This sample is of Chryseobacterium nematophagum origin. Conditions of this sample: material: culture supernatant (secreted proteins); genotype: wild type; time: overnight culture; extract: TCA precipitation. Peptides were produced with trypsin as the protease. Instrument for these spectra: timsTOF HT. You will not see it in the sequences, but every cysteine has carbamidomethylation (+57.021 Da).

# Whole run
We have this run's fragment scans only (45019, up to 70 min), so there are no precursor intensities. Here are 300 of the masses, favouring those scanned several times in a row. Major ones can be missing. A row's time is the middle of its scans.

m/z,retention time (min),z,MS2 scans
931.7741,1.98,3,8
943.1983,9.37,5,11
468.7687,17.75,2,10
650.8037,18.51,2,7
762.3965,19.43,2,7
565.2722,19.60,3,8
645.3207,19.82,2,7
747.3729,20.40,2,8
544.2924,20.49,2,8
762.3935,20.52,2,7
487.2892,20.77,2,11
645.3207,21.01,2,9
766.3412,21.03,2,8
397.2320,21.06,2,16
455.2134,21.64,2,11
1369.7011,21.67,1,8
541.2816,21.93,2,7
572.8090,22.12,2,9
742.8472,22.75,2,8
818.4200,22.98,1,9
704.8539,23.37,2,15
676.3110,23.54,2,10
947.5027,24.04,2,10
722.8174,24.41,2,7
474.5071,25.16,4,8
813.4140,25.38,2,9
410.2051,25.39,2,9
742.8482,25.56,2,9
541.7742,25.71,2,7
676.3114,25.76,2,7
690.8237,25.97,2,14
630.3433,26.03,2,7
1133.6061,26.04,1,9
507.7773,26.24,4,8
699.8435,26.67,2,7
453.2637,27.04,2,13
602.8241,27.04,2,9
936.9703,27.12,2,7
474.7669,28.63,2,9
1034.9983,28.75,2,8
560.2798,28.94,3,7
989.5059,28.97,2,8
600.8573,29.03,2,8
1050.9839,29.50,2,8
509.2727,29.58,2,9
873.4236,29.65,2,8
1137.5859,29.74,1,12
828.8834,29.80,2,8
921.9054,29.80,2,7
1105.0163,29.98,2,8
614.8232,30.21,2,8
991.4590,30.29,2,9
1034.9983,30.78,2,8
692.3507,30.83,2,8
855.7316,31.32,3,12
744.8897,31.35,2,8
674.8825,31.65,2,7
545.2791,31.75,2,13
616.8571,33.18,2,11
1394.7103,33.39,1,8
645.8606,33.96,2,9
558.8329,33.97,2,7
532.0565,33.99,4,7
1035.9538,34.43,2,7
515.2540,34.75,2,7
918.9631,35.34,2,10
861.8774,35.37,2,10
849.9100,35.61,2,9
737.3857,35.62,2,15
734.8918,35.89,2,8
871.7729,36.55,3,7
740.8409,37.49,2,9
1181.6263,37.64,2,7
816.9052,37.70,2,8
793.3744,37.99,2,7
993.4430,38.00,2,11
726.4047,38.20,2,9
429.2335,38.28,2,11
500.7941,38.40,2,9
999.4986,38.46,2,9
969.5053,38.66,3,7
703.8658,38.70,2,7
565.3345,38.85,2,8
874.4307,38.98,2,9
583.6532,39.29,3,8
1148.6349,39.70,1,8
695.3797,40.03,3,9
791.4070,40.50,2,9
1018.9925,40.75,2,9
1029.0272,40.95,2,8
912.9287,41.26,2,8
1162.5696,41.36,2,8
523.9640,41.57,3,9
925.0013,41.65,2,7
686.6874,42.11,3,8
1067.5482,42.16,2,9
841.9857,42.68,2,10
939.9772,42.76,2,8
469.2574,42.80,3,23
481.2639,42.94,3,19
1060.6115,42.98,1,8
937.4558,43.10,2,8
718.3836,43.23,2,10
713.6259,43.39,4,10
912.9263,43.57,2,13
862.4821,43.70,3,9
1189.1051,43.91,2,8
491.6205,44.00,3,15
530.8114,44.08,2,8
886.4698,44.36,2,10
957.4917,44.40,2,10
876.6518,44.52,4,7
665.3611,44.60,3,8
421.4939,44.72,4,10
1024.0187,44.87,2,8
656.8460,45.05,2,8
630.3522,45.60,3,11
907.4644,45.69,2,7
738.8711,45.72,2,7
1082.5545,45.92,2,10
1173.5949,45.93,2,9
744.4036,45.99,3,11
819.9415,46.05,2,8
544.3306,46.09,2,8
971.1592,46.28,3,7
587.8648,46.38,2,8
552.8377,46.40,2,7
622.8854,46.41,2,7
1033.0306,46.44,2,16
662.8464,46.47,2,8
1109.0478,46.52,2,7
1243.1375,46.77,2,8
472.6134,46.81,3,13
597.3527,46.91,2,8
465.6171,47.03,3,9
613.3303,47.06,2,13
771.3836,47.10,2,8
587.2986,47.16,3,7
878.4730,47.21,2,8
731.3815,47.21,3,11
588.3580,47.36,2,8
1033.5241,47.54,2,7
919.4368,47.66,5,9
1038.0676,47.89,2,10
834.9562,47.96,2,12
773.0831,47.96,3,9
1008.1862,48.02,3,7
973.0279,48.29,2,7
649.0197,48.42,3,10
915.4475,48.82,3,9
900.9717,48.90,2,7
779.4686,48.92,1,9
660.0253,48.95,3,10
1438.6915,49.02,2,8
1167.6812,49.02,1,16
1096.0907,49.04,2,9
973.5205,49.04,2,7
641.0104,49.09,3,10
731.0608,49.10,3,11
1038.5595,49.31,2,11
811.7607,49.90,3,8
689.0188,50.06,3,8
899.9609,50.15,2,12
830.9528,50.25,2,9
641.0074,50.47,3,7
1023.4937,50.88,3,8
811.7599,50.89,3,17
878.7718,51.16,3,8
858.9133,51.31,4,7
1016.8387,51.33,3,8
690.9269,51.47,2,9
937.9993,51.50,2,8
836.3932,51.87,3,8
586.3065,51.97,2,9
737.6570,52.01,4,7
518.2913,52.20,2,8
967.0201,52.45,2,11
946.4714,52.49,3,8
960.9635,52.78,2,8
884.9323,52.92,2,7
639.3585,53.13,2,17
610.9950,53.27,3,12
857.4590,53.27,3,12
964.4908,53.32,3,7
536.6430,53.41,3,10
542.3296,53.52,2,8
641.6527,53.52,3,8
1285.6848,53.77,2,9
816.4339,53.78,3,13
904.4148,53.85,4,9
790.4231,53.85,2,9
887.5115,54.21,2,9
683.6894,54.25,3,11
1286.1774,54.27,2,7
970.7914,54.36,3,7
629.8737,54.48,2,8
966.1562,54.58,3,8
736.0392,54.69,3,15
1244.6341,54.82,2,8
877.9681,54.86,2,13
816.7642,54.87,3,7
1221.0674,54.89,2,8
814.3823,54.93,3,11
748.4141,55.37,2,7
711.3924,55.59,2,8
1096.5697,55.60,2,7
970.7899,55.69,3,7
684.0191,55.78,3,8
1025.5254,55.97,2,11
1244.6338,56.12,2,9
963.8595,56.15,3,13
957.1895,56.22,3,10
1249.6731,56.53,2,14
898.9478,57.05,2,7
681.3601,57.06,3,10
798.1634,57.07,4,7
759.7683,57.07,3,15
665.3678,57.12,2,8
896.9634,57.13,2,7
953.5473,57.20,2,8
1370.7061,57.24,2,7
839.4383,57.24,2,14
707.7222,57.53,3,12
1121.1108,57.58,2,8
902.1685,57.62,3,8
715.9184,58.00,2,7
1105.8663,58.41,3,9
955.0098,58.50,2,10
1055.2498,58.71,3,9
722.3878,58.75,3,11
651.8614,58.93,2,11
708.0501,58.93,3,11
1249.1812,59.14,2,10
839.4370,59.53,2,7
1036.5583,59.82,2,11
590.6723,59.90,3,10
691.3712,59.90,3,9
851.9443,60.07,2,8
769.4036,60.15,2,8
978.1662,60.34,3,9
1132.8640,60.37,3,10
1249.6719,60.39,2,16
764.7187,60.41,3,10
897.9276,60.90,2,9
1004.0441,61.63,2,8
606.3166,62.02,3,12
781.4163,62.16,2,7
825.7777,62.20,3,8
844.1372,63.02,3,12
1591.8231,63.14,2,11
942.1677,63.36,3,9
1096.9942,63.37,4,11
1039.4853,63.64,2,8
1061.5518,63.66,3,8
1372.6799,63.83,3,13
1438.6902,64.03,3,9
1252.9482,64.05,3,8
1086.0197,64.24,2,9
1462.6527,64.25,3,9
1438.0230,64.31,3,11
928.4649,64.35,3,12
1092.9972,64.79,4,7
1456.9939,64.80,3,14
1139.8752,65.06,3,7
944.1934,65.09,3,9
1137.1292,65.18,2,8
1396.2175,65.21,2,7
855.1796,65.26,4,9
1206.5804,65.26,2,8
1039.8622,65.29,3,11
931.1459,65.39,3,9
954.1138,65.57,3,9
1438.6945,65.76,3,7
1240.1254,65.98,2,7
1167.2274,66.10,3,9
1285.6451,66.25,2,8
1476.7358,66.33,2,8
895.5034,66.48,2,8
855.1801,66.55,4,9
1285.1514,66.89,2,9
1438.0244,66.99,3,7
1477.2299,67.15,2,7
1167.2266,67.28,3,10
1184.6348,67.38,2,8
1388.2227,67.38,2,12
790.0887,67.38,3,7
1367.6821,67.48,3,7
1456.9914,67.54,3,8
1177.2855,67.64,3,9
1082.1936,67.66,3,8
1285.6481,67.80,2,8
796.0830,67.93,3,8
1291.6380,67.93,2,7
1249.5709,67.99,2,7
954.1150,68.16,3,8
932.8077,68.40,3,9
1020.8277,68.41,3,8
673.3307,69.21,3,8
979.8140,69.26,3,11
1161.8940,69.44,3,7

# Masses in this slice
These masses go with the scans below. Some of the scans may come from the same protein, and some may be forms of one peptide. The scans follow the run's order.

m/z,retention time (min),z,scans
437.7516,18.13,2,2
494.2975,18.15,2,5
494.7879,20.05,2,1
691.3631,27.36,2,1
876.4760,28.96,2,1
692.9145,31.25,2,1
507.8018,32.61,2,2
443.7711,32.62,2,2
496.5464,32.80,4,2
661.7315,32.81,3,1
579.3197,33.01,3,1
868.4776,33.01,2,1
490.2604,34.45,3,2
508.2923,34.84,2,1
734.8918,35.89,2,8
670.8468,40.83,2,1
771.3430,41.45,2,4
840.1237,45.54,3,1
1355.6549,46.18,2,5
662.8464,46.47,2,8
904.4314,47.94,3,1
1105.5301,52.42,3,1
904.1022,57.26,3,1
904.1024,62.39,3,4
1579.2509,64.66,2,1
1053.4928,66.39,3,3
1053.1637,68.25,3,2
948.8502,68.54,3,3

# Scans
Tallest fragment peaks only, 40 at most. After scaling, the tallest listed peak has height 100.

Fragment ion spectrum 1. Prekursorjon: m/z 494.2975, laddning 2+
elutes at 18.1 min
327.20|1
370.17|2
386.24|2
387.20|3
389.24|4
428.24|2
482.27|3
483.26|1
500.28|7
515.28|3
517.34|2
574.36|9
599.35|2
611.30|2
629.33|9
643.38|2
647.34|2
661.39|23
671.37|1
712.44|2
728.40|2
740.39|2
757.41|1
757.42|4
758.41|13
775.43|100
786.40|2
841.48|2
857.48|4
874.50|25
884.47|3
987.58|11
Assigned peaks: 327.20 b3; 386.24 SGKL internal; 387.20 NSGK internal; 389.24 y3; 517.34 y4; 574.36 y5; 599.35 b6; 643.38 y6-H2O; 661.39 y6; 712.44 b7; 757.42 y7-H2O; 758.41 y7-NH3; 775.43 y7; 841.48 b8; 857.48 y8-NH3; 874.50 y8; 987.58 parent
Top candidate: LVNSGKLEK [confident]
From: T9SS C-terminal target domain-containing protein (D1632_11050, A0A3M7LD22)

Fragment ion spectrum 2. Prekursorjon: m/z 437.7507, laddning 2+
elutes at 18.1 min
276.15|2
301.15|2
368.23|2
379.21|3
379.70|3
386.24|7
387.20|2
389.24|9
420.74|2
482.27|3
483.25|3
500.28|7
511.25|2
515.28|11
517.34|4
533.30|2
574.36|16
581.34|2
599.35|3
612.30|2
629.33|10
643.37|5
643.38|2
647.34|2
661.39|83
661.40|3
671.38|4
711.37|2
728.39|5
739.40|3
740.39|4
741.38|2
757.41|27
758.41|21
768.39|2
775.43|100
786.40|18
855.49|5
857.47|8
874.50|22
Compared with scan 1, this peptide measures about 113.09 Da lighter. Shared peaks include that scan's y3, y4, y5, y6 and y7. Moved by the same mass: scan 1's b7 to 599.35 (b6 here), b8 to 728.39 (b7 here).
Assigned peaks: 276.15 y2; 301.15 b3; 379.21 y7-H2O^2; 379.70 y7-NH3^2; 386.24 SGKL internal; 387.20 NSGK internal; 389.24 y3; 517.34 y4; 574.36 y5; 581.34 b6-H2O; 599.35 b6; 643.37 y6-H2O; 661.39 y6; 711.37 b7-NH3; 728.39 b7; 758.41 y7-NH3; 775.43 y7; 874.50 parent
Top candidate: VNSGKLEK [confident]
From: T9SS C-terminal target domain-containing protein (D1632_11050, A0A3M7LD22)

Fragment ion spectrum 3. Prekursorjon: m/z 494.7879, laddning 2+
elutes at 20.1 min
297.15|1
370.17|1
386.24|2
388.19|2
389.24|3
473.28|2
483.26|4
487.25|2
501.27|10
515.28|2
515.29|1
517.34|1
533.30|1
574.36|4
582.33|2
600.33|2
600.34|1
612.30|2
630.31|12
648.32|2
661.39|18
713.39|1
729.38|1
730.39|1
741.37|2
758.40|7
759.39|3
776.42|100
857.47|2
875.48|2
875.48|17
Relative to scan 1, this peptide measures about 0.98 Da heavier. Recurring here: that scan's y3, y4, y5 and y6. Moved by the same mass: scan 1's y7 to 776.42, y8 to 875.48.
Assigned peaks: 386.24 SGKL internal; 388.19 N[Deamidated]SGK internal; 389.24 y3; 517.34 y4; 574.36 y5; 582.33 b6-H2O; 661.39 y6; 758.40 y7-H2O; 759.39 y7-NH3; 776.42 y7; 857.47 y8-H2O; 875.48 y8
Top candidate: LVN[Deamidated]SGKLEK [confident]
From: T9SS C-terminal target domain-containing protein (D1632_11050, A0A3M7LD22)

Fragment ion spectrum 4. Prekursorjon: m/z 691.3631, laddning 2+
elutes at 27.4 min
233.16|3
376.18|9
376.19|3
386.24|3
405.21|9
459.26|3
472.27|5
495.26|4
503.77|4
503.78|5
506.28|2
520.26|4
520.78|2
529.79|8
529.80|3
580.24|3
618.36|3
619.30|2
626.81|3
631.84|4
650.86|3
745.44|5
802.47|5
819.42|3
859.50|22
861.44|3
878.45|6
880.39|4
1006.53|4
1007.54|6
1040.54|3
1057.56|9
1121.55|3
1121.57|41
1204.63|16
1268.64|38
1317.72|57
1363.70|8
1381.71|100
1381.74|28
Assigned peaks: 233.16 a2; 376.18 b3; 405.21 y4; 495.26 y10-NH3^2; 503.77 y10^2; 580.24 b5; 745.44 y7; 802.47 y8; 859.50 y9; 878.45 b8; 1006.53 y10; 1057.56 y11-CH4SO; 1121.57 y11; 1204.63 y12-CH4SO; 1268.64 y12; 1381.71 parent
Top candidate: IFDM[Oxidation]GGKLVNSGK [confident]
From: T9SS C-terminal target domain-containing protein (D1632_11050, A0A3M7LD22)

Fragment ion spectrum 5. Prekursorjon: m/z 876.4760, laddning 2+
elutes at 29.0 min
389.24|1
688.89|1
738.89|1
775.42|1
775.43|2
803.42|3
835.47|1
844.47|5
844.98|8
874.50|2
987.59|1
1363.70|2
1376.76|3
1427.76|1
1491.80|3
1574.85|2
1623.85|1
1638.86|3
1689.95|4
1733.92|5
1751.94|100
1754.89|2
Compared with scan 4, the neutral mass is about 370.23 Da heavier. Moved by the same mass, divided by the ion's charge: scan 4's y4 to 775.43 (y7 here), y10 to 1376.76 (y13 here), y10^2 to 688.89 (y13^2 here), y11 to 1491.80 (y14 here), y12 to 1638.86 (y15 here).
Assigned peaks: 389.24 y3; 688.89 y13^2; 738.89 b14^2; 775.43 y7; 803.42 b15^2; 844.47 parent-CH4SO^2; 844.98 parent-CH4SO^2 isotope; 874.50 y8; 987.59 y9; 1363.70 b13; 1376.76 y13; 1491.80 y14; 1574.85 y15-CH4SO; 1638.86 y15; 1751.94 parent
Top candidate: IFDM[Oxidation]GGKLVNSGKLEK [confident]
From: T9SS C-terminal target domain-containing protein (D1632_11050, A0A3M7LD22)

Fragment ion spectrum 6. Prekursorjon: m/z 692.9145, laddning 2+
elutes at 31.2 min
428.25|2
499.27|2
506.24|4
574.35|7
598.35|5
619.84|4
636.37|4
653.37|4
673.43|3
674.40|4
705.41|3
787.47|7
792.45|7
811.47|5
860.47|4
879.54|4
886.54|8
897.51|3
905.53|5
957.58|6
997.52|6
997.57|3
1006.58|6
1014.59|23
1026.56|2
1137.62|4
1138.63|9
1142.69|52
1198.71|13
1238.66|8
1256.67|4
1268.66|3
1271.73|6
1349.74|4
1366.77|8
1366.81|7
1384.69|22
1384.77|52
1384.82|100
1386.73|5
Assigned peaks: 428.25 b4; 574.35 y5; 598.35 b6; 636.37 y12^2; 673.43 y6; 787.47 y7; 811.47 b8; 886.54 y8; 957.58 y9; 997.57 y10-NH3; 1014.59 y10; 1026.56 b10; 1142.69 y11; 1271.73 y12; 1384.82 parent
Top candidate: LEKGAVNVSQLVK [confident]
From: T9SS C-terminal target domain-containing protein (D1632_11050, A0A3M7LD22)
Probably co-isolated: DMMTISSKETLK/2 at m/z 692.35, with 705.41 y6; 792.45 y7; 905.53 y8; 1006.58 y9; 1137.62 y10; 1268.66 y11

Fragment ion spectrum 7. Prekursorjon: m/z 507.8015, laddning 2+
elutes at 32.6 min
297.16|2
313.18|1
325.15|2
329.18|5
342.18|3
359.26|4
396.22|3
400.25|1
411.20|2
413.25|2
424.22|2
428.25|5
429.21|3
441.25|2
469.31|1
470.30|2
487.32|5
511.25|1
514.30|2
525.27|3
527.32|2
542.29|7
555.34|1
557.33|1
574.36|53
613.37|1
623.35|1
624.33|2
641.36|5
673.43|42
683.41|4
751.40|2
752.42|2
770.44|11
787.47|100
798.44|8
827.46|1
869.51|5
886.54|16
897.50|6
Against scan 6, the neutral mass is about 370.23 Da lighter. Recurring here: that scan's y5, y6, y7 and y8. Shifted by that mass: that scan's b8 to 441.25 (b5 here).
Assigned peaks: 325.15 b4-NH3; 329.18 SQL internal; 342.18 b4; 359.26 y3; 413.25 a5; 424.22 b5-NH3; 428.25 VSQL internal; 429.21 NVSQ internal; 441.25 b5; 469.31 y4-H2O; 470.30 y4-NH3; 487.32 y4; 511.25 b6-NH3; 557.33 y5-NH3; 574.36 y5; 673.43 y6; 770.44 y7-NH3; 787.47 y7; 869.51 y8-NH3; 886.54 y8
Top candidate: GAVNVSQLVK [confident]
From: T9SS C-terminal target domain-containing protein (D1632_11050, A0A3M7LD22)

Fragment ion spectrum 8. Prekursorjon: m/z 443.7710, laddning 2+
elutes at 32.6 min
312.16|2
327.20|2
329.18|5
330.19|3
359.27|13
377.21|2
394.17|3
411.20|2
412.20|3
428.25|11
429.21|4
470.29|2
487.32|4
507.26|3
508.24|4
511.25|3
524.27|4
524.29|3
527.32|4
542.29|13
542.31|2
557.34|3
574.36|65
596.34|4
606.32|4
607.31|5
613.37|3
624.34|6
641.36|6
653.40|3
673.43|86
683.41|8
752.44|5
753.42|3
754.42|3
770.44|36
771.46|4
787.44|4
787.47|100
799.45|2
Against scan 7, this peptide measures about 128.06 Da lighter. Shared peaks include scan 7's y3, y4, y5, y6 and y7.
Assigned peaks: 359.27 y3; 428.25 VSQL internal; 429.21 NVSQ internal; 470.29 y4-NH3; 487.32 y4; 511.25 b5-NH3; 574.36 y5; 613.37 a6; 624.34 b6-NH3; 641.36 b6; 673.43 y6; 770.44 y7-NH3; 787.47 y7
Top candidate: VNVSQLVK [confident]
From: T9SS C-terminal target domain-containing protein (D1632_11050, A0A3M7LD22)

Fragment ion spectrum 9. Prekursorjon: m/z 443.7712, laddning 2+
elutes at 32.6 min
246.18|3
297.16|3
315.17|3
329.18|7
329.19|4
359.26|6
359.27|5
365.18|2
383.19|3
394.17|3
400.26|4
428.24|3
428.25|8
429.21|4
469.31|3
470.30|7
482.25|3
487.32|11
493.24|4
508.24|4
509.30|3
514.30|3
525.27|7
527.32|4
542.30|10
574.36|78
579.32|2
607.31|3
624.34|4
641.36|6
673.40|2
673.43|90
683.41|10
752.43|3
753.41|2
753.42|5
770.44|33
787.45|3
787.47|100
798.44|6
The same precursor as scan 8 and at about the same time. The peaks in common include scan 8's b6, y3, y4, y5, y6 and y7.
Assigned peaks: 246.18 y2; 297.16 VSQ-H2O internal; 315.17 VSQ internal; 329.18 SQL internal; 359.27 y3; 383.19 b4-NH3; 428.25 VSQL internal; 429.21 NVSQ internal; 469.31 y4-H2O; 470.30 y4-NH3; 487.32 y4; 574.36 y5; 624.34 b6-NH3; 641.36 b6; 673.43 y6; 770.44 y7-NH3; 787.47 y7
Top candidate: VNVSQLVK [confident]
From: T9SS C-terminal target domain-containing protein (D1632_11050, A0A3M7LD22)

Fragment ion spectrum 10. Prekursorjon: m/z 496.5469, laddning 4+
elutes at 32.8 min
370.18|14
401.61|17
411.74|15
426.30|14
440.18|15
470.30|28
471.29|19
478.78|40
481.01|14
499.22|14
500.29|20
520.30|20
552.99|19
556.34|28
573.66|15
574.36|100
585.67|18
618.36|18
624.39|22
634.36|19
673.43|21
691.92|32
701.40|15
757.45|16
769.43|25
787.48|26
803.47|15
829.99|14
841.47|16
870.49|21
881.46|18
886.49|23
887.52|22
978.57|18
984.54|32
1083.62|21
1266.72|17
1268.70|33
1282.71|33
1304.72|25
Compared with scan 6, the neutral mass is about 598.34 Da heavier. Shared peaks include that scan's y5, y6 and y7.
Assigned peaks: 470.30 y4-NH3; 552.99 y16^3; 556.34 y5-H2O; 574.36 y5; 673.43 y6; 787.48 y7; 841.47 b8
Top candidate: LVNSGKLEKGAVNVSQLVK [probable]
From: T9SS C-terminal target domain-containing protein (D1632_11050, A0A3M7LD22)

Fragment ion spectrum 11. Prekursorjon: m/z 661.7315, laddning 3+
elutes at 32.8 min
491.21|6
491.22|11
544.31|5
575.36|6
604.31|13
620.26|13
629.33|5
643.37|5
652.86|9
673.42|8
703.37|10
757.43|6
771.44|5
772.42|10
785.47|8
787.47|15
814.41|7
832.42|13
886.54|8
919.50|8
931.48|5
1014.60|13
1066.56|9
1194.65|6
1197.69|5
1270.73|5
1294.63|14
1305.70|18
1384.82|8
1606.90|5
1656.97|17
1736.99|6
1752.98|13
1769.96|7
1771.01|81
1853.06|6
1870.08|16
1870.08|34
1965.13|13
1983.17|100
Relative to scan 6, this peptide measures about 598.36 Da heavier. The peaks in common include that scan's y6, y7, y8 and y10. Moved by the same mass: that scan's y12 to 1870.08 (y18 here).
Assigned peaks: 673.42 y6; 785.47 y15^2; 787.47 y7; 886.54 y8; 1014.60 y10; 1384.82 y13; 1606.90 b16-H2O; 1656.97 y16; 1771.01 y17; 1853.06 y18-NH3; 1870.08 y18; 1983.17 parent
Top candidate: LVNSGKLEKGAVNVSQLVK [confident]
From: T9SS C-terminal target domain-containing protein (D1632_11050, A0A3M7LD22)
Probably co-isolated: QKFFEVSVNPK/2 at m/z 661.86, with 544.31 y5; 772.42 y7; 1066.56 y9; 1194.65 y10

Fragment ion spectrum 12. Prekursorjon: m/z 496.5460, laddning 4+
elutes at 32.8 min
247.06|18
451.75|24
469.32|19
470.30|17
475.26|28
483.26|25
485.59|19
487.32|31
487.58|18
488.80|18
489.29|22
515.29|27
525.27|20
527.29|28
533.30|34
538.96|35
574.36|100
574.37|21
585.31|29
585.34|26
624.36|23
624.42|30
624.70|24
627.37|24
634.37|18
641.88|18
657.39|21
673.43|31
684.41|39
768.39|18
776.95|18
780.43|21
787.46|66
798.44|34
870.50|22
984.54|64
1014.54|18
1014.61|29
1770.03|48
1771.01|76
The same neutral mass as scan 11, in a different charge state and at about the same time. Shared peaks include scan 11's y6, y7 and y17.
Assigned peaks: 469.32 y4-H2O; 470.30 y4-NH3; 487.32 y4; 574.36 y5; 627.37 y12-H2O^2; 673.43 y6; 684.41 y13-NH3^2; 776.95 y15-NH3^2; 787.46 y7; 1771.01 y17
Top candidate: LVNSGKLEKGAVNVSQLVK [probable]
From: T9SS C-terminal target domain-containing protein (D1632_11050, A0A3M7LD22)

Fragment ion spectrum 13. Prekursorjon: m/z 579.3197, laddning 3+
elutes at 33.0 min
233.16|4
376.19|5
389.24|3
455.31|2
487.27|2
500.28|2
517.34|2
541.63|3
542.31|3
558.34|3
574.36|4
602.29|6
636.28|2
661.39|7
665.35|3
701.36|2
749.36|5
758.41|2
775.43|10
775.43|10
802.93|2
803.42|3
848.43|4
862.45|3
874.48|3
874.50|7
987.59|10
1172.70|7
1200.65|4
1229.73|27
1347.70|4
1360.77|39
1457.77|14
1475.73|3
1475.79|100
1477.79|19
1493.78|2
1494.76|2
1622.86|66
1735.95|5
Against scan 5, the neutral mass is about 16.00 Da lighter. Shared peaks include scan 5's y3, y7, y8 and y9. Shifted by that mass: that scan's y13 to 1360.77, y14 to 1475.79, y15 to 1622.86.
Assigned peaks: 233.16 a2; 376.19 b3; 389.24 y3; 517.34 y4; 541.63 y15^3; 558.34 y10^2; 574.36 y5; 661.39 y6; 665.35 b13-H2O^2; 749.36 b7; 758.41 y7-NH3; 775.43 y7; 802.93 y15-H2O^2; 803.42 y15-NH3^2; 862.45 b8; 874.50 y8; 987.59 y9; 1172.70 y11; 1229.73 y12; 1360.77 y13; 1457.77 y14-H2O; 1475.79 y14; 1622.86 y15; 1735.95 parent
Top candidate: IFDMGGKLVNSGKLEK [confident]
From: T9SS C-terminal target domain-containing protein (D1632_11050, A0A3M7LD22)

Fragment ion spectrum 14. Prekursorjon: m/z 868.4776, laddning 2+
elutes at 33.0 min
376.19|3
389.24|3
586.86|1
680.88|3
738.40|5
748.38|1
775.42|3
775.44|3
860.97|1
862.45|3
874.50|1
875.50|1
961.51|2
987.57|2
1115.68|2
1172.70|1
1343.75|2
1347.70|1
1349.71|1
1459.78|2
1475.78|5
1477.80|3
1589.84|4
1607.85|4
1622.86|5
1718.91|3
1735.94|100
Same neutral mass as scan 13, at another charge and at about the same time. The peaks in common include scan 13's b8, y3, y7, y8, y9, y11, y14 and y15.
Assigned peaks: 376.19 b3; 389.24 y3; 586.86 y11^2; 680.88 y13^2; 738.40 y14^2; 775.44 y7; 862.45 b8; 874.50 y8; 875.50 y8 isotope; 961.51 b9; 987.57 y9; 1115.68 y10; 1172.70 y11; 1343.75 y13-NH3; 1347.70 b13; 1475.78 y14; 1589.84 b15; 1622.86 y15; 1735.94 parent
Top candidate: IFDMGGKLVNSGKLEK [confident]
From: T9SS C-terminal target domain-containing protein (D1632_11050, A0A3M7LD22)

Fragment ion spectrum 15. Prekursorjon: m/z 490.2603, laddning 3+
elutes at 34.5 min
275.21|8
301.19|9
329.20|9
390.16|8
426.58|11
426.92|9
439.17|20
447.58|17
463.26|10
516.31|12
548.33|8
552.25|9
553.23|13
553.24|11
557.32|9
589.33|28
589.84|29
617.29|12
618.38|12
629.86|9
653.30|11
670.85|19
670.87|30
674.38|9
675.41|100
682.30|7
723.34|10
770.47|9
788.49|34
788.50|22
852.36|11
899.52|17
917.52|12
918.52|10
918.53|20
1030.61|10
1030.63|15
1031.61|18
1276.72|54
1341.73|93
Assigned peaks: 275.21 y2; 329.20 y6-H2O^2; 439.17 b4; 447.58 y11^3; 552.25 b5; 589.33 y10^2; 589.84 y10^2 isotope; 617.29 b6-CH4SO; 618.38 y5; 670.85 y11^2; 675.41 y6; 770.47 y7-H2O; 788.49 y7; 899.52 y8-H2O; 917.52 y8; 1030.61 y9; 1276.72 y11-CH4SO
Top candidate: GAYM[Oxidation]IEIGEITKK [confident]
From: T9SS C-terminal target domain-containing protein (D1632_11050, A0A3M7LD22)

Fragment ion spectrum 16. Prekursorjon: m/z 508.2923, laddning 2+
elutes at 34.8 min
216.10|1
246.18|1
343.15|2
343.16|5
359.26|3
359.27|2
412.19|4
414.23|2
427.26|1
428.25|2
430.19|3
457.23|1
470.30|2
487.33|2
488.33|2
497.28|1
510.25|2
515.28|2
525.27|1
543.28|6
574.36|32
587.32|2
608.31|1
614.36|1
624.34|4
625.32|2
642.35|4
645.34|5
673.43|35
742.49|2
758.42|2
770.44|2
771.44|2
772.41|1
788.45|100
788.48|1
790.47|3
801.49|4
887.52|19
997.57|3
Relative to scan 7, this peptide measures about 0.98 Da heavier. Recurring here: scan 7's y3, y5 and y6. Shifted by that mass: that scan's b4 to 343.16, y7 to 788.45, y8 to 887.52.
Assigned peaks: 216.10 SQ internal; 246.18 y2; 343.16 b4; 359.26 y3; 428.25 VSQL internal; 470.30 y4-NH3; 574.36 y5; 673.43 y6; 770.44 y7-H2O; 788.45 y7; 887.52 y8
Top candidate: GAVN[Deamidated]VSQLVK [confident]
From: T9SS C-terminal target domain-containing protein (D1632_11050, A0A3M7LD22)

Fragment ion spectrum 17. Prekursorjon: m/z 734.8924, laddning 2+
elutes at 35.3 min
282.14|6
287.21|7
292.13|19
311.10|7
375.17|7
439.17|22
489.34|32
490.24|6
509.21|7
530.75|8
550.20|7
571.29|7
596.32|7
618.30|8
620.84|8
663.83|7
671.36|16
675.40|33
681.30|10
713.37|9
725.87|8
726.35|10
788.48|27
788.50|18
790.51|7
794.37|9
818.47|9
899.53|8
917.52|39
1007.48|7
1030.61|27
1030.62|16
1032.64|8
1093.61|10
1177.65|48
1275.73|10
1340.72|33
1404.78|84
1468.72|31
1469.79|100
The same neutral mass as scan 15, at another charge. Shared peaks include scan 15's b4, y6, y7, y8 and y9.
Assigned peaks: 292.13 b3; 439.17 b4; 489.34 y4; 675.40 y6; 681.30 b6; 788.48 y7; 794.37 b7; 899.53 y8-H2O; 917.52 y8; 1030.61 y9; 1177.65 y10; 1340.72 y11
Top candidate: GAYM[Oxidation]IEIGEITKK [confident]
From: T9SS C-terminal target domain-containing protein (D1632_11050, A0A3M7LD22)

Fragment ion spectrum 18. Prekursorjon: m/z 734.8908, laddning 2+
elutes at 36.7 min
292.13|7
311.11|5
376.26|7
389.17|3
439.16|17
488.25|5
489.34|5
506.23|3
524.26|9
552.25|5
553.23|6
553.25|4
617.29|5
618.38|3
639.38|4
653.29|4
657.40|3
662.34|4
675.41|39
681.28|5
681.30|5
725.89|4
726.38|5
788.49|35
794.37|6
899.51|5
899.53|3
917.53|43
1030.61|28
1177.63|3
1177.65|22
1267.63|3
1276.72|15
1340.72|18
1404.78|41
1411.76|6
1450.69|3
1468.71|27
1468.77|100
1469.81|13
Same precursor as scan 17. The peaks in common include that scan's b7, y4, y6, y7, y8, y9, y10 and y11.
Assigned peaks: 292.13 b3; 311.11 YM[Oxidation] internal; 376.26 y3; 439.16 b4; 488.25 b5-CH4SO; 489.34 y4; 552.25 b5; 553.23 YM[Oxidation]IE internal; 617.29 b6-CH4SO; 618.38 y5; 653.29 a6; 657.40 y6-H2O; 662.34 y11-NH3^2; 675.41 y6; 681.28 b6; 725.89 parent-H2O^2; 726.38 parent-NH3^2; 788.49 y7; 794.37 b7; 899.51 y8-H2O; 917.53 y8; 1030.61 y9; 1177.65 y10; 1276.72 y11-CH4SO; 1340.72 y11; 1411.76 y12; 1468.77 parent
Top candidate: GAYM[Oxidation]IEIGEITKK [confident]
From: T9SS C-terminal target domain-containing protein (D1632_11050, A0A3M7LD22)

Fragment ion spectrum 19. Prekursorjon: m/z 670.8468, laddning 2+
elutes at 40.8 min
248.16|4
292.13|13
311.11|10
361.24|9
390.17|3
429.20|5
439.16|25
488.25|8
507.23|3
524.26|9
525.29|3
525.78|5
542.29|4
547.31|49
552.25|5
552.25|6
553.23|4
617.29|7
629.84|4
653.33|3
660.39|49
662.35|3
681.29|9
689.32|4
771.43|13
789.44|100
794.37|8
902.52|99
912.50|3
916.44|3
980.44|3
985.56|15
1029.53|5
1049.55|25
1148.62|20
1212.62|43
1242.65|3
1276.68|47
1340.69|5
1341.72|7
Relative to scan 15, the neutral mass is about 128.08 Da lighter. The peaks in common include scan 15's b4 and b5. Moved by the same mass: that scan's y7 to 660.39 (y6 here), y8 to 789.44 (y7 here), y9 to 902.52 (y8 here).
Assigned peaks: 248.16 y2; 292.13 b3; 311.11 YM[Oxidation] internal; 361.24 y3; 390.17 M[Oxidation]IE internal; 429.20 EIGE internal; 439.16 b4; 488.25 b5-CH4SO; 524.26 a5; 547.31 y5; 552.25 b5; 553.23 YM[Oxidation]IE internal; 617.29 b6-CH4SO; 660.39 y6; 681.29 b6; 771.43 y7-H2O; 789.44 y7; 794.37 b7; 902.52 y8; 916.44 b9-CH4SO; 980.44 b9; 985.56 y9-CH4SO; 1029.53 b10-CH4SO; 1049.55 y9; 1148.62 y10-CH4SO; 1212.62 y10; 1340.69 parent
Top candidate: GAYM[Oxidation]IEIGEITK [confident]
From: T9SS C-terminal target domain-containing protein (D1632_11050, A0A3M7LD22)

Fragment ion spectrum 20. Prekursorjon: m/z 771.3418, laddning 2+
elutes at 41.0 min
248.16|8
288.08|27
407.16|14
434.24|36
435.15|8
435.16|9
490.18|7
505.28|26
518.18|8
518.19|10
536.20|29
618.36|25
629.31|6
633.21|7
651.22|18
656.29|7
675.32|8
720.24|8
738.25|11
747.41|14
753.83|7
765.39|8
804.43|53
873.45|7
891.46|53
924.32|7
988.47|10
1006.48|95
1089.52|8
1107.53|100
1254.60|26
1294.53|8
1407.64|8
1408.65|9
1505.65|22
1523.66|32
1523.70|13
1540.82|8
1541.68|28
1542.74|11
Assigned peaks: 248.16 y2; 288.08 b3; 407.16 a4; 434.24 y3; 435.15 b4; 505.28 y4; 518.19 b5-H2O; 536.20 b5; 618.36 y5; 633.21 b6-H2O; 651.22 b6; 720.24 b7-H2O; 738.25 b7; 747.41 y6; 804.43 y7; 873.45 y8-H2O; 891.46 y8; 924.32 b9; 988.47 y9-H2O; 1006.48 y9; 1089.52 y10-H2O; 1107.53 y10; 1254.60 y11; 1294.53 b12; 1408.65 y13-H2O; 1541.68 parent
Top candidate: DGDFTDSGELAWTK [confident]
From: T9SS C-terminal target domain-containing protein (D1632_11050, A0A3M7LD22)

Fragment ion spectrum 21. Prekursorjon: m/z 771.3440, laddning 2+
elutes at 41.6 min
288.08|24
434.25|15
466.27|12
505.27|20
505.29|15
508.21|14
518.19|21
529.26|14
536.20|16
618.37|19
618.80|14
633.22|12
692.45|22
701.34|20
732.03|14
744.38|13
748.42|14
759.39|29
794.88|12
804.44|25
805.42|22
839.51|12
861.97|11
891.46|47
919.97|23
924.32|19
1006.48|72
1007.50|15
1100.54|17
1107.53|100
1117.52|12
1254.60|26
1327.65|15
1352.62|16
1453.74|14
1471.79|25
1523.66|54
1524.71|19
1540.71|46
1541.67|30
The same precursor as scan 20. The peaks in common include that scan's y3, y4, y5, y7, y8, y9, y10 and y11.
Assigned peaks: 288.08 b3; 434.25 y3; 505.27 y4; 508.21 a5; 518.19 b5-H2O; 536.20 b5; 618.37 y5; 618.80 y11-H2O^2; 633.22 b6-H2O; 804.44 y7; 891.46 y8; 924.32 b9; 1006.48 y9; 1107.53 y10; 1254.60 y11; 1352.62 y12-NH3
Top candidate: DGDFTDSGELAWTK [confident]
From: T9SS C-terminal target domain-containing protein (D1632_11050, A0A3M7LD22)

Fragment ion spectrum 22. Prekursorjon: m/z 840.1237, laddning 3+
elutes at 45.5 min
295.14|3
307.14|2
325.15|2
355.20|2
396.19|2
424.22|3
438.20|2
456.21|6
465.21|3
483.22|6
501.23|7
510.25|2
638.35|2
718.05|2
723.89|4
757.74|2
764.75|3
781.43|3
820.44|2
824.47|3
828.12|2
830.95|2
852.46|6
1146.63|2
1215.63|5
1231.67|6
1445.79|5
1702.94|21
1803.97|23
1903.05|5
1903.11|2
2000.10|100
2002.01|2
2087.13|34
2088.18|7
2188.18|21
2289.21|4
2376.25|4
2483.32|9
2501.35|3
Assigned peaks: 501.23 b6-H2O; 1215.63 y25-NH3^2; 1231.67 y12; 1445.79 y14; 1702.94 y17; 1803.97 y18; 1903.05 y19; 2000.10 y20; 2087.13 y21; 2188.18 y22; 2289.21 y23; 2376.25 y24
Top candidate: AASTTSPVTGSITIPATALSGATRMR [probable]
From: T9SS C-terminal target domain-containing protein (D1632_11050, A0A3M7LD22)

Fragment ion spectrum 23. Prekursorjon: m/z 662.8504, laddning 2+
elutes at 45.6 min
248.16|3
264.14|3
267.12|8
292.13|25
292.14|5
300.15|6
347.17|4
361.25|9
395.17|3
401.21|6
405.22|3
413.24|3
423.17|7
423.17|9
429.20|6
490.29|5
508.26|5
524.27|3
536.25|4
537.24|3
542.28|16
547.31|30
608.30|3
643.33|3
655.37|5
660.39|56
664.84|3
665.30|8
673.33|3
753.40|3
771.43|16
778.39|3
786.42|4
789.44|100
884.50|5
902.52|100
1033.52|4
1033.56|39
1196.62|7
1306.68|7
Compared with scan 19, this peptide measures about 15.99 Da lighter. Shared peaks include that scan's b3, y2, y3, y5, y6, y7 and y8. Moved by the same mass: that scan's b4 to 423.17, b5 to 536.25, b6 to 665.30, b7 to 778.39, y9 to 1033.56.
Assigned peaks: 248.16 y2; 264.14 a3; 292.13 b3; 361.25 y3; 395.17 a4; 401.21 GEIT internal; 413.24 IEIG internal; 423.17 b4; 429.20 EIGE internal; 490.29 y4; 508.26 a5; 536.25 b5; 537.24 YMIE internal; 547.31 y5; 660.39 y6; 665.30 b6; 771.43 y7-H2O; 778.39 b7; 789.44 y7; 884.50 y8-H2O; 902.52 y8; 1033.56 y9; 1196.62 y10
Top candidate: GAYMIEIGEITK [confident]
From: T9SS C-terminal target domain-containing protein (D1632_11050, A0A3M7LD22)

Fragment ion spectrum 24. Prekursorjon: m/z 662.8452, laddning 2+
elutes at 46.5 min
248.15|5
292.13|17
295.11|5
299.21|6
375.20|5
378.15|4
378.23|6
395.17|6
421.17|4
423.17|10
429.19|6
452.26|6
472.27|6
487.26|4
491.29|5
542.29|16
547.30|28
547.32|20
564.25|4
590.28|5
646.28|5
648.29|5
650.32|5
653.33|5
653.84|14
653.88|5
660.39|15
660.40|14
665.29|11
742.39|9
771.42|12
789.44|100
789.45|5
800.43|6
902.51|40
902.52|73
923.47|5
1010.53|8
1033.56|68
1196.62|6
Same precursor as scan 23. Recurring here: scan 23's b4, b6, y5, y6, y7, y8, y9 and y10.
Assigned peaks: 292.13 b3; 295.11 YM internal; 395.17 a4; 423.17 b4; 472.27 y4-H2O; 547.30 y5; 653.84 parent-H2O^2; 660.40 y6; 665.29 b6; 771.42 y7-H2O; 789.44 y7; 902.52 y8; 1033.56 y9; 1196.62 y10
Top candidate: GAYMIEIGEITK [confident]
From: T9SS C-terminal target domain-containing protein (D1632_11050, A0A3M7LD22)

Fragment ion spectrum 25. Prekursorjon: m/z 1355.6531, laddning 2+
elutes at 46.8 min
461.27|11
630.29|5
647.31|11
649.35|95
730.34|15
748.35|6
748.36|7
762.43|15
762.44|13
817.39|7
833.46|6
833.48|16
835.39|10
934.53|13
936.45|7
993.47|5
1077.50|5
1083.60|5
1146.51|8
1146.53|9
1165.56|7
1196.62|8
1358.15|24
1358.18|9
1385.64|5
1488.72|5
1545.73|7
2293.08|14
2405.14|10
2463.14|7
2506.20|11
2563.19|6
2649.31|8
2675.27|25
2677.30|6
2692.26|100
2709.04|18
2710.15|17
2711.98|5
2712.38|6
Assigned peaks: 461.27 y4; 630.29 b6-NH3; 647.31 b6; 649.35 y6; 748.36 b7; 762.43 y7; 817.39 b8-H2O; 833.48 y8; 835.39 b8; 934.53 y9; 936.45 b9; 993.47 b10; 1077.50 b11-NH3; 1146.53 y22^2; 1165.56 b12; 1196.62 y11; 1385.64 b14; 1488.72 y13; 1545.73 y14; 2405.14 y23; 2463.14 b24; 2506.20 y24; 2563.19 y25
Top candidate: FGTINNTSTGTAGYEDFTAISTNVTK [confident]
From: T9SS C-terminal target domain-containing protein (D1632_11050, A0A3M7LD22)

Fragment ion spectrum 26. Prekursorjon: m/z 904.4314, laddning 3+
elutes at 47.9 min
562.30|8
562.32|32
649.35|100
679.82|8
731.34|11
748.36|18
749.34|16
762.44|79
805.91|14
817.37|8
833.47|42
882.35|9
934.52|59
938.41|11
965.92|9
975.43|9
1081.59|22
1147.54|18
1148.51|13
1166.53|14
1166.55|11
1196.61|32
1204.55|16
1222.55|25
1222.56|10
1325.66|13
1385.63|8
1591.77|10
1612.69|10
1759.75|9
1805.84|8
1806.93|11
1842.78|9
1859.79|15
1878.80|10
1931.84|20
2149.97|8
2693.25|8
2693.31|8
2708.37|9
Assigned peaks: 562.32 y5; 649.35 y6; 731.34 b7-NH3; 748.36 b7; 762.44 y7; 833.47 y8; 934.52 y9; 1081.59 y10; 1147.54 b12-H2O; 1148.51 b12-NH3; 1196.61 y11; 1204.55 b13-H2O; 1222.56 b13; 1325.66 y12; 1385.63 b14; 1759.75 b17-NH3; 1931.84 b19-NH3
Top candidate: FGTINNTSTGTAGYEDFTAISTNVTK via the M+1 peak [possible] or FGTIN[Deamidated]NTSTGTAGYEDFTAISTNVTK [unlikely] or FGTINN[Deamidated]TSTGTAGYEDFTAISTNVTK [unlikely]
From: T9SS C-terminal target domain-containing protein (D1632_11050, A0A3M7LD22)

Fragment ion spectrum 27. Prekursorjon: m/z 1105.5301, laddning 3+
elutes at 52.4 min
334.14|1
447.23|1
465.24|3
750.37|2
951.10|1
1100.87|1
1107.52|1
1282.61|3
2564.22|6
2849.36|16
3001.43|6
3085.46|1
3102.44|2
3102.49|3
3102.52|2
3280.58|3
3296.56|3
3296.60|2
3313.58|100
Assigned peaks: 334.14 b3-H2O; 447.23 b4-H2O; 465.24 b4; 750.37 b7; 1282.61 y23^2; 2564.22 y23; 2849.36 y26; 3313.58 parent
Top candidate: YSTLPTSPCGTFTYGQVEDYTINIASSGKR via the M+1 peak [possible]
From: T9SS C-terminal target domain-containing protein (D1632_11050, A0A3M7LD22), if the peptide is right

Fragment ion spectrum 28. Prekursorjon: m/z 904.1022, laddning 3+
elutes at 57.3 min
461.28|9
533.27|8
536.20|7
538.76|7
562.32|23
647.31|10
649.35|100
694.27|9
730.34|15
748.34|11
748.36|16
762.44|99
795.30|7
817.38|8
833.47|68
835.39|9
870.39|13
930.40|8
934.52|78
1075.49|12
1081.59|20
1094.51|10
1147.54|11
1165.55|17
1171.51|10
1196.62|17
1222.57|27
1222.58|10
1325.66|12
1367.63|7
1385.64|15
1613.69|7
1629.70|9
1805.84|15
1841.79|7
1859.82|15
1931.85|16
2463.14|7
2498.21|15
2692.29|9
Same neutral mass as scan 25, at another charge, but 11 min later. The peaks in common include scan 25's b14, b24, y4, y6, y7, y8, y9 and y11.
Assigned peaks: 461.28 y4; 533.27 b5; 562.32 y5; 647.31 b6; 649.35 y6; 748.36 b7; 762.44 y7; 817.38 b8-H2O; 833.47 y8; 835.39 b8; 934.52 y9; 1081.59 y10; 1094.51 b11; 1147.54 b12-H2O; 1165.55 b12; 1196.62 y11; 1222.57 b13; 1325.66 y12; 1367.63 b14-H2O; 1385.64 b14; 1629.70 b16; 1859.82 b18-H2O; 1931.85 b19-NH3; 2463.14 b24
Top candidate: FGTINNTSTGTAGYEDFTAISTNVTK [confident]
From: T9SS C-terminal target domain-containing protein (D1632_11050, A0A3M7LD22)

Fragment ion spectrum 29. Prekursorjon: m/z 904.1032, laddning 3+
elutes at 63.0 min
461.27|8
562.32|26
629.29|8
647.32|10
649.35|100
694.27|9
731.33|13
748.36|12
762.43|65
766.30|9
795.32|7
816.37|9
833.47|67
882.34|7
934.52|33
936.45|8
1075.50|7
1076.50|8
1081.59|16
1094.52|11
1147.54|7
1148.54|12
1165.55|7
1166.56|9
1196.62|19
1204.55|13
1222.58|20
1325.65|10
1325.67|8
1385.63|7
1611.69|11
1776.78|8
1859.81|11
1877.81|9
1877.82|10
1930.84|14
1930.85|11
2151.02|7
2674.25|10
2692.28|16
The same precursor as scan 28, but 6 min later. Recurring here: that scan's y5, y6, y7, y8, y9, y10, y11 and y12.
Assigned peaks: 461.27 y4; 562.32 y5; 647.32 b6; 649.35 y6; 731.33 b7-NH3; 748.36 b7; 762.43 y7; 833.47 y8; 934.52 y9; 936.45 b9; 1076.50 b11-H2O; 1081.59 y10; 1094.52 b11; 1147.54 b12-H2O; 1148.54 b12-NH3; 1165.55 b12; 1166.56 b12 isotope; 1196.62 y11; 1204.55 b13-H2O; 1222.58 b13; 1325.65 y12; 1385.63 b14; 1611.69 b16-H2O; 1776.78 b17; 1859.81 b18-H2O; 1877.82 b18; 1930.85 b19-H2O
Top candidate: FGTINNTSTGTAGYEDFTAISTNVTK [confident]
From: T9SS C-terminal target domain-containing protein (D1632_11050, A0A3M7LD22)

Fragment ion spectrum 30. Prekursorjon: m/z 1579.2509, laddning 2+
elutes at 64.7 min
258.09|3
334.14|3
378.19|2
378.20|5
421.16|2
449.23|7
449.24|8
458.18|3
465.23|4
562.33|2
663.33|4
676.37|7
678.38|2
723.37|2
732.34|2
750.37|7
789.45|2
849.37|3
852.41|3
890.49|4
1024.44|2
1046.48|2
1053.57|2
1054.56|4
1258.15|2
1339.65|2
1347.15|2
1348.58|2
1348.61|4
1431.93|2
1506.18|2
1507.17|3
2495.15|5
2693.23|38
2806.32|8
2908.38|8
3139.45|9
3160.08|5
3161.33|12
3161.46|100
Assigned peaks: 334.14 b3-H2O; 378.20 y4; 449.23 y5; 465.23 b4; 663.33 b6; 676.37 y7; 732.34 b7-H2O; 750.37 b7; 789.45 y8; 890.49 y9; 1046.48 b10-H2O; 1053.57 y10; 1347.15 y25^2; 2495.15 y23; 2693.23 y25; 2806.32 y26
Top candidate: YSTLPTSPCGTFTYGQVEDYTINIASSGK [probable]
From: T9SS C-terminal target domain-containing protein (D1632_11050, A0A3M7LD22)

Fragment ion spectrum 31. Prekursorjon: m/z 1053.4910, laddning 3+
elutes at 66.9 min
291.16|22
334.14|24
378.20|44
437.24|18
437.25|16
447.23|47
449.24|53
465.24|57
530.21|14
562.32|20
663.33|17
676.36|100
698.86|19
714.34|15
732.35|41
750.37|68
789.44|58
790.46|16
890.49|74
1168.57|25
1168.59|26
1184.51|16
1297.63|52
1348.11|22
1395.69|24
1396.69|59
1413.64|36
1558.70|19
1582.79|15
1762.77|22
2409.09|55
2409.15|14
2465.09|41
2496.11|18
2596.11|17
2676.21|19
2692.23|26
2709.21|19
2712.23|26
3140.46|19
Against scan 30, this peptide measures about 0.96 Da heavier. Recurring here: that scan's b4, b6, b7, y4, y5, y7, y8 and y9. Shifted by that mass: scan 30's y23 to 2496.11.
Assigned peaks: 291.16 y3; 334.14 b3-H2O; 378.20 y4; 437.24 y9-NH3^2; 447.23 b4-H2O; 449.24 y5; 465.24 b4; 562.32 y6; 663.33 b6; 676.36 y7; 698.86 y13^2; 732.35 b7-H2O; 750.37 b7; 789.44 y8; 890.49 y9; 1168.59 y11; 1297.63 y12; 1396.69 y13; 1413.64 b13; 1558.70 b14-H2O; 1582.79 y15; 1762.77 b16; 2409.09 y22; 2465.09 b22-H2O; 2496.11 y23; 2676.21 y25-H2O; 2692.23 b24-H2O
Top candidate: YSTLPTSPCGTFTYGQ[Deamidated]VEDYTINIASSGK [probable]
From: T9SS C-terminal target domain-containing protein (D1632_11050, A0A3M7LD22)

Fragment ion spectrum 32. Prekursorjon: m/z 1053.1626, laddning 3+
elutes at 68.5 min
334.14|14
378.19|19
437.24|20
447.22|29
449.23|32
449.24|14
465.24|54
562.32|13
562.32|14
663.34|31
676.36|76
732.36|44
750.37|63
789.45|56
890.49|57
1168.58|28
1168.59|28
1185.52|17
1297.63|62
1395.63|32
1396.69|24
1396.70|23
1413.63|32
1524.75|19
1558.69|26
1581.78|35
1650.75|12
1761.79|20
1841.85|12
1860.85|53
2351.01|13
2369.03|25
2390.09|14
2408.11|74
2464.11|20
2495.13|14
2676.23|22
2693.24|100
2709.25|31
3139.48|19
The same neutral mass as scan 30, at another charge, but 4 min later. Shared peaks include scan 30's b7, y4, y5, y7, y8, y9, y23 and y25.
Assigned peaks: 334.14 b3-H2O; 378.19 y4; 437.24 y9-NH3^2; 447.22 b4-H2O; 449.23 y5; 465.24 b4; 562.32 y6; 663.34 b6; 676.36 y7; 732.36 b7-H2O; 750.37 b7; 789.45 y8; 890.49 y9; 1168.58 y11; 1297.63 y12; 1395.63 b13-H2O; 1396.70 y13; 1413.63 b13; 1524.75 y14; 1558.69 b14-H2O; 1581.78 y15; 1761.79 b16; 1860.85 b17; 2351.01 b21-H2O; 2369.03 b21; 2390.09 y22-H2O; 2408.11 y22; 2464.11 b22-H2O; 2495.13 y23; 2676.23 y25-NH3; 2693.24 y25; 2709.25 b24
Top candidate: YSTLPTSPCGTFTYGQVEDYTINIASSGK [confident]
From: T9SS C-terminal target domain-containing protein (D1632_11050, A0A3M7LD22)

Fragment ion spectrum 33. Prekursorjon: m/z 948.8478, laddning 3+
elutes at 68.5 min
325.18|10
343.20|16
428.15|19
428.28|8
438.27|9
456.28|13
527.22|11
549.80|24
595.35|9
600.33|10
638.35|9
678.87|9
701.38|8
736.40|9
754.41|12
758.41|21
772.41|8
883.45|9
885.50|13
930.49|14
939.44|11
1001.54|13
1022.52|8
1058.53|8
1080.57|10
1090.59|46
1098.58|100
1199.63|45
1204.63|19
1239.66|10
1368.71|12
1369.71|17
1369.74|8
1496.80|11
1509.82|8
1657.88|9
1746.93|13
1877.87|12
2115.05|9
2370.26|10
Assigned peaks: 325.18 b4-H2O; 343.20 b4; 438.27 b5-H2O; 456.28 b5; 549.80 y10^2; 595.35 y5; 600.33 b7; 701.38 b8; 754.41 b9-H2O; 758.41 y6; 772.41 b9; 885.50 b10; 930.49 y8; 1001.54 y9; 1080.57 y10-H2O; 1098.58 y10; 1199.63 y11; 1369.74 y13; 1746.93 b19
Top candidate: GATLIGSTALTTSTVTGLTPATAYTFTVK [probable]
From: T9SS C-terminal target domain-containing protein (D1632_11050, A0A3M7LD22)

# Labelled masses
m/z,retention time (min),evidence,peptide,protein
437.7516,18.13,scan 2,VNSGKLEK,T9SS C-terminal target domain-containing protein (A0A3M7LD22)
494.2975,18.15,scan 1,LVNSGKLEK,T9SS C-terminal target domain-containing protein (A0A3M7LD22)
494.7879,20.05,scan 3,LVN[Deamidated]SGKLEK,T9SS C-terminal target domain-containing protein (A0A3M7LD22)
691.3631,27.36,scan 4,IFDM[Oxidation]GGKLVNSGK,T9SS C-terminal target domain-containing protein (A0A3M7LD22)
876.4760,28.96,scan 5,IFDM[Oxidation]GGKLVNSGKLEK,T9SS C-terminal target domain-containing protein (A0A3M7LD22)
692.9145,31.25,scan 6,LEKGAVNVSQLVK,T9SS C-terminal target domain-containing protein (A0A3M7LD22)
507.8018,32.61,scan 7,GAVNVSQLVK,T9SS C-terminal target domain-containing protein (A0A3M7LD22)
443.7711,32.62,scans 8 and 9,VNVSQLVK,T9SS C-terminal target domain-containing protein (A0A3M7LD22)
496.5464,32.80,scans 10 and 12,LVNSGKLEKGAVNVSQLVK,T9SS C-terminal target domain-containing protein (A0A3M7LD22)
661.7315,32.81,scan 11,LVNSGKLEKGAVNVSQLVK,T9SS C-terminal target domain-containing protein (A0A3M7LD22)
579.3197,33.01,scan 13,IFDMGGKLVNSGKLEK,T9SS C-terminal target domain-containing protein (A0A3M7LD22)
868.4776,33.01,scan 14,IFDMGGKLVNSGKLEK,T9SS C-terminal target domain-containing protein (A0A3M7LD22)
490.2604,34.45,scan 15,GAYM[Oxidation]IEIGEITKK,T9SS C-terminal target domain-containing protein (A0A3M7LD22)
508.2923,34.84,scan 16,GAVN[Deamidated]VSQLVK,T9SS C-terminal target domain-containing protein (A0A3M7LD22)
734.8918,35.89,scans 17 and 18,GAYM[Oxidation]IEIGEITKK,T9SS C-terminal target domain-containing protein (A0A3M7LD22)
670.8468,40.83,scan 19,GAYM[Oxidation]IEIGEITK,T9SS C-terminal target domain-containing protein (A0A3M7LD22)
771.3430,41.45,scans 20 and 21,DGDFTDSGELAWTK,T9SS C-terminal target domain-containing protein (A0A3M7LD22)
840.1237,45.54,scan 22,AASTTSPVTGSITIPATALSGATRMR,T9SS C-terminal target domain-containing protein (A0A3M7LD22)
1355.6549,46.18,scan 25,FGTINNTSTGTAGYEDFTAISTNVTK,T9SS C-terminal target domain-containing protein (A0A3M7LD22)
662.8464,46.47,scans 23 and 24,GAYMIEIGEITK,T9SS C-terminal target domain-containing protein (A0A3M7LD22)
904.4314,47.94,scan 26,FGTINNTSTGTAGYEDFTAISTNVTK via the M+1 peak (modification uncertain),T9SS C-terminal target domain-containing protein (A0A3M7LD22)
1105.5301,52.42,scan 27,YSTLPTSPCGTFTYGQVEDYTINIASSGKR via the M+1 peak (uncertain),"T9SS C-terminal target domain-containing protein (A0A3M7LD22), if the peptide is right"
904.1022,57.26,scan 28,FGTINNTSTGTAGYEDFTAISTNVTK,T9SS C-terminal target domain-containing protein (A0A3M7LD22)
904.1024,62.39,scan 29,FGTINNTSTGTAGYEDFTAISTNVTK,T9SS C-terminal target domain-containing protein (A0A3M7LD22)
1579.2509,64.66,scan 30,YSTLPTSPCGTFTYGQVEDYTINIASSGK,T9SS C-terminal target domain-containing protein (A0A3M7LD22)
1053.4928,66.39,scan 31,YSTLPTSPCGTFTYGQ[Deamidated]VEDYTINIASSGK,T9SS C-terminal target domain-containing protein (A0A3M7LD22)
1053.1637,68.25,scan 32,YSTLPTSPCGTFTYGQVEDYTINIASSGK,T9SS C-terminal target domain-containing protein (A0A3M7LD22)
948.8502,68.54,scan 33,GATLIGSTALTTSTVTGLTPATAYTFTVK,T9SS C-terminal target domain-containing protein (A0A3M7LD22)

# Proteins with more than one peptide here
- Scans 1, 2, 3, 4, 5, 6, 7, 8, 9, 10, 11, 12, 13, 14, 15, 16, 17, 18, 19, 20, 21, 22, 23, 24, 25, 26, 28, 29, 30, 31, 32 and 33: 15 peptides of T9SS C-terminal target domain-containing protein (D1632_11050, A0A3M7LD22). These scans cover residues 695-723, 768-793, 823-862, 867-895 and 933-971 of its 975 residues. Scan 27 may belong here too.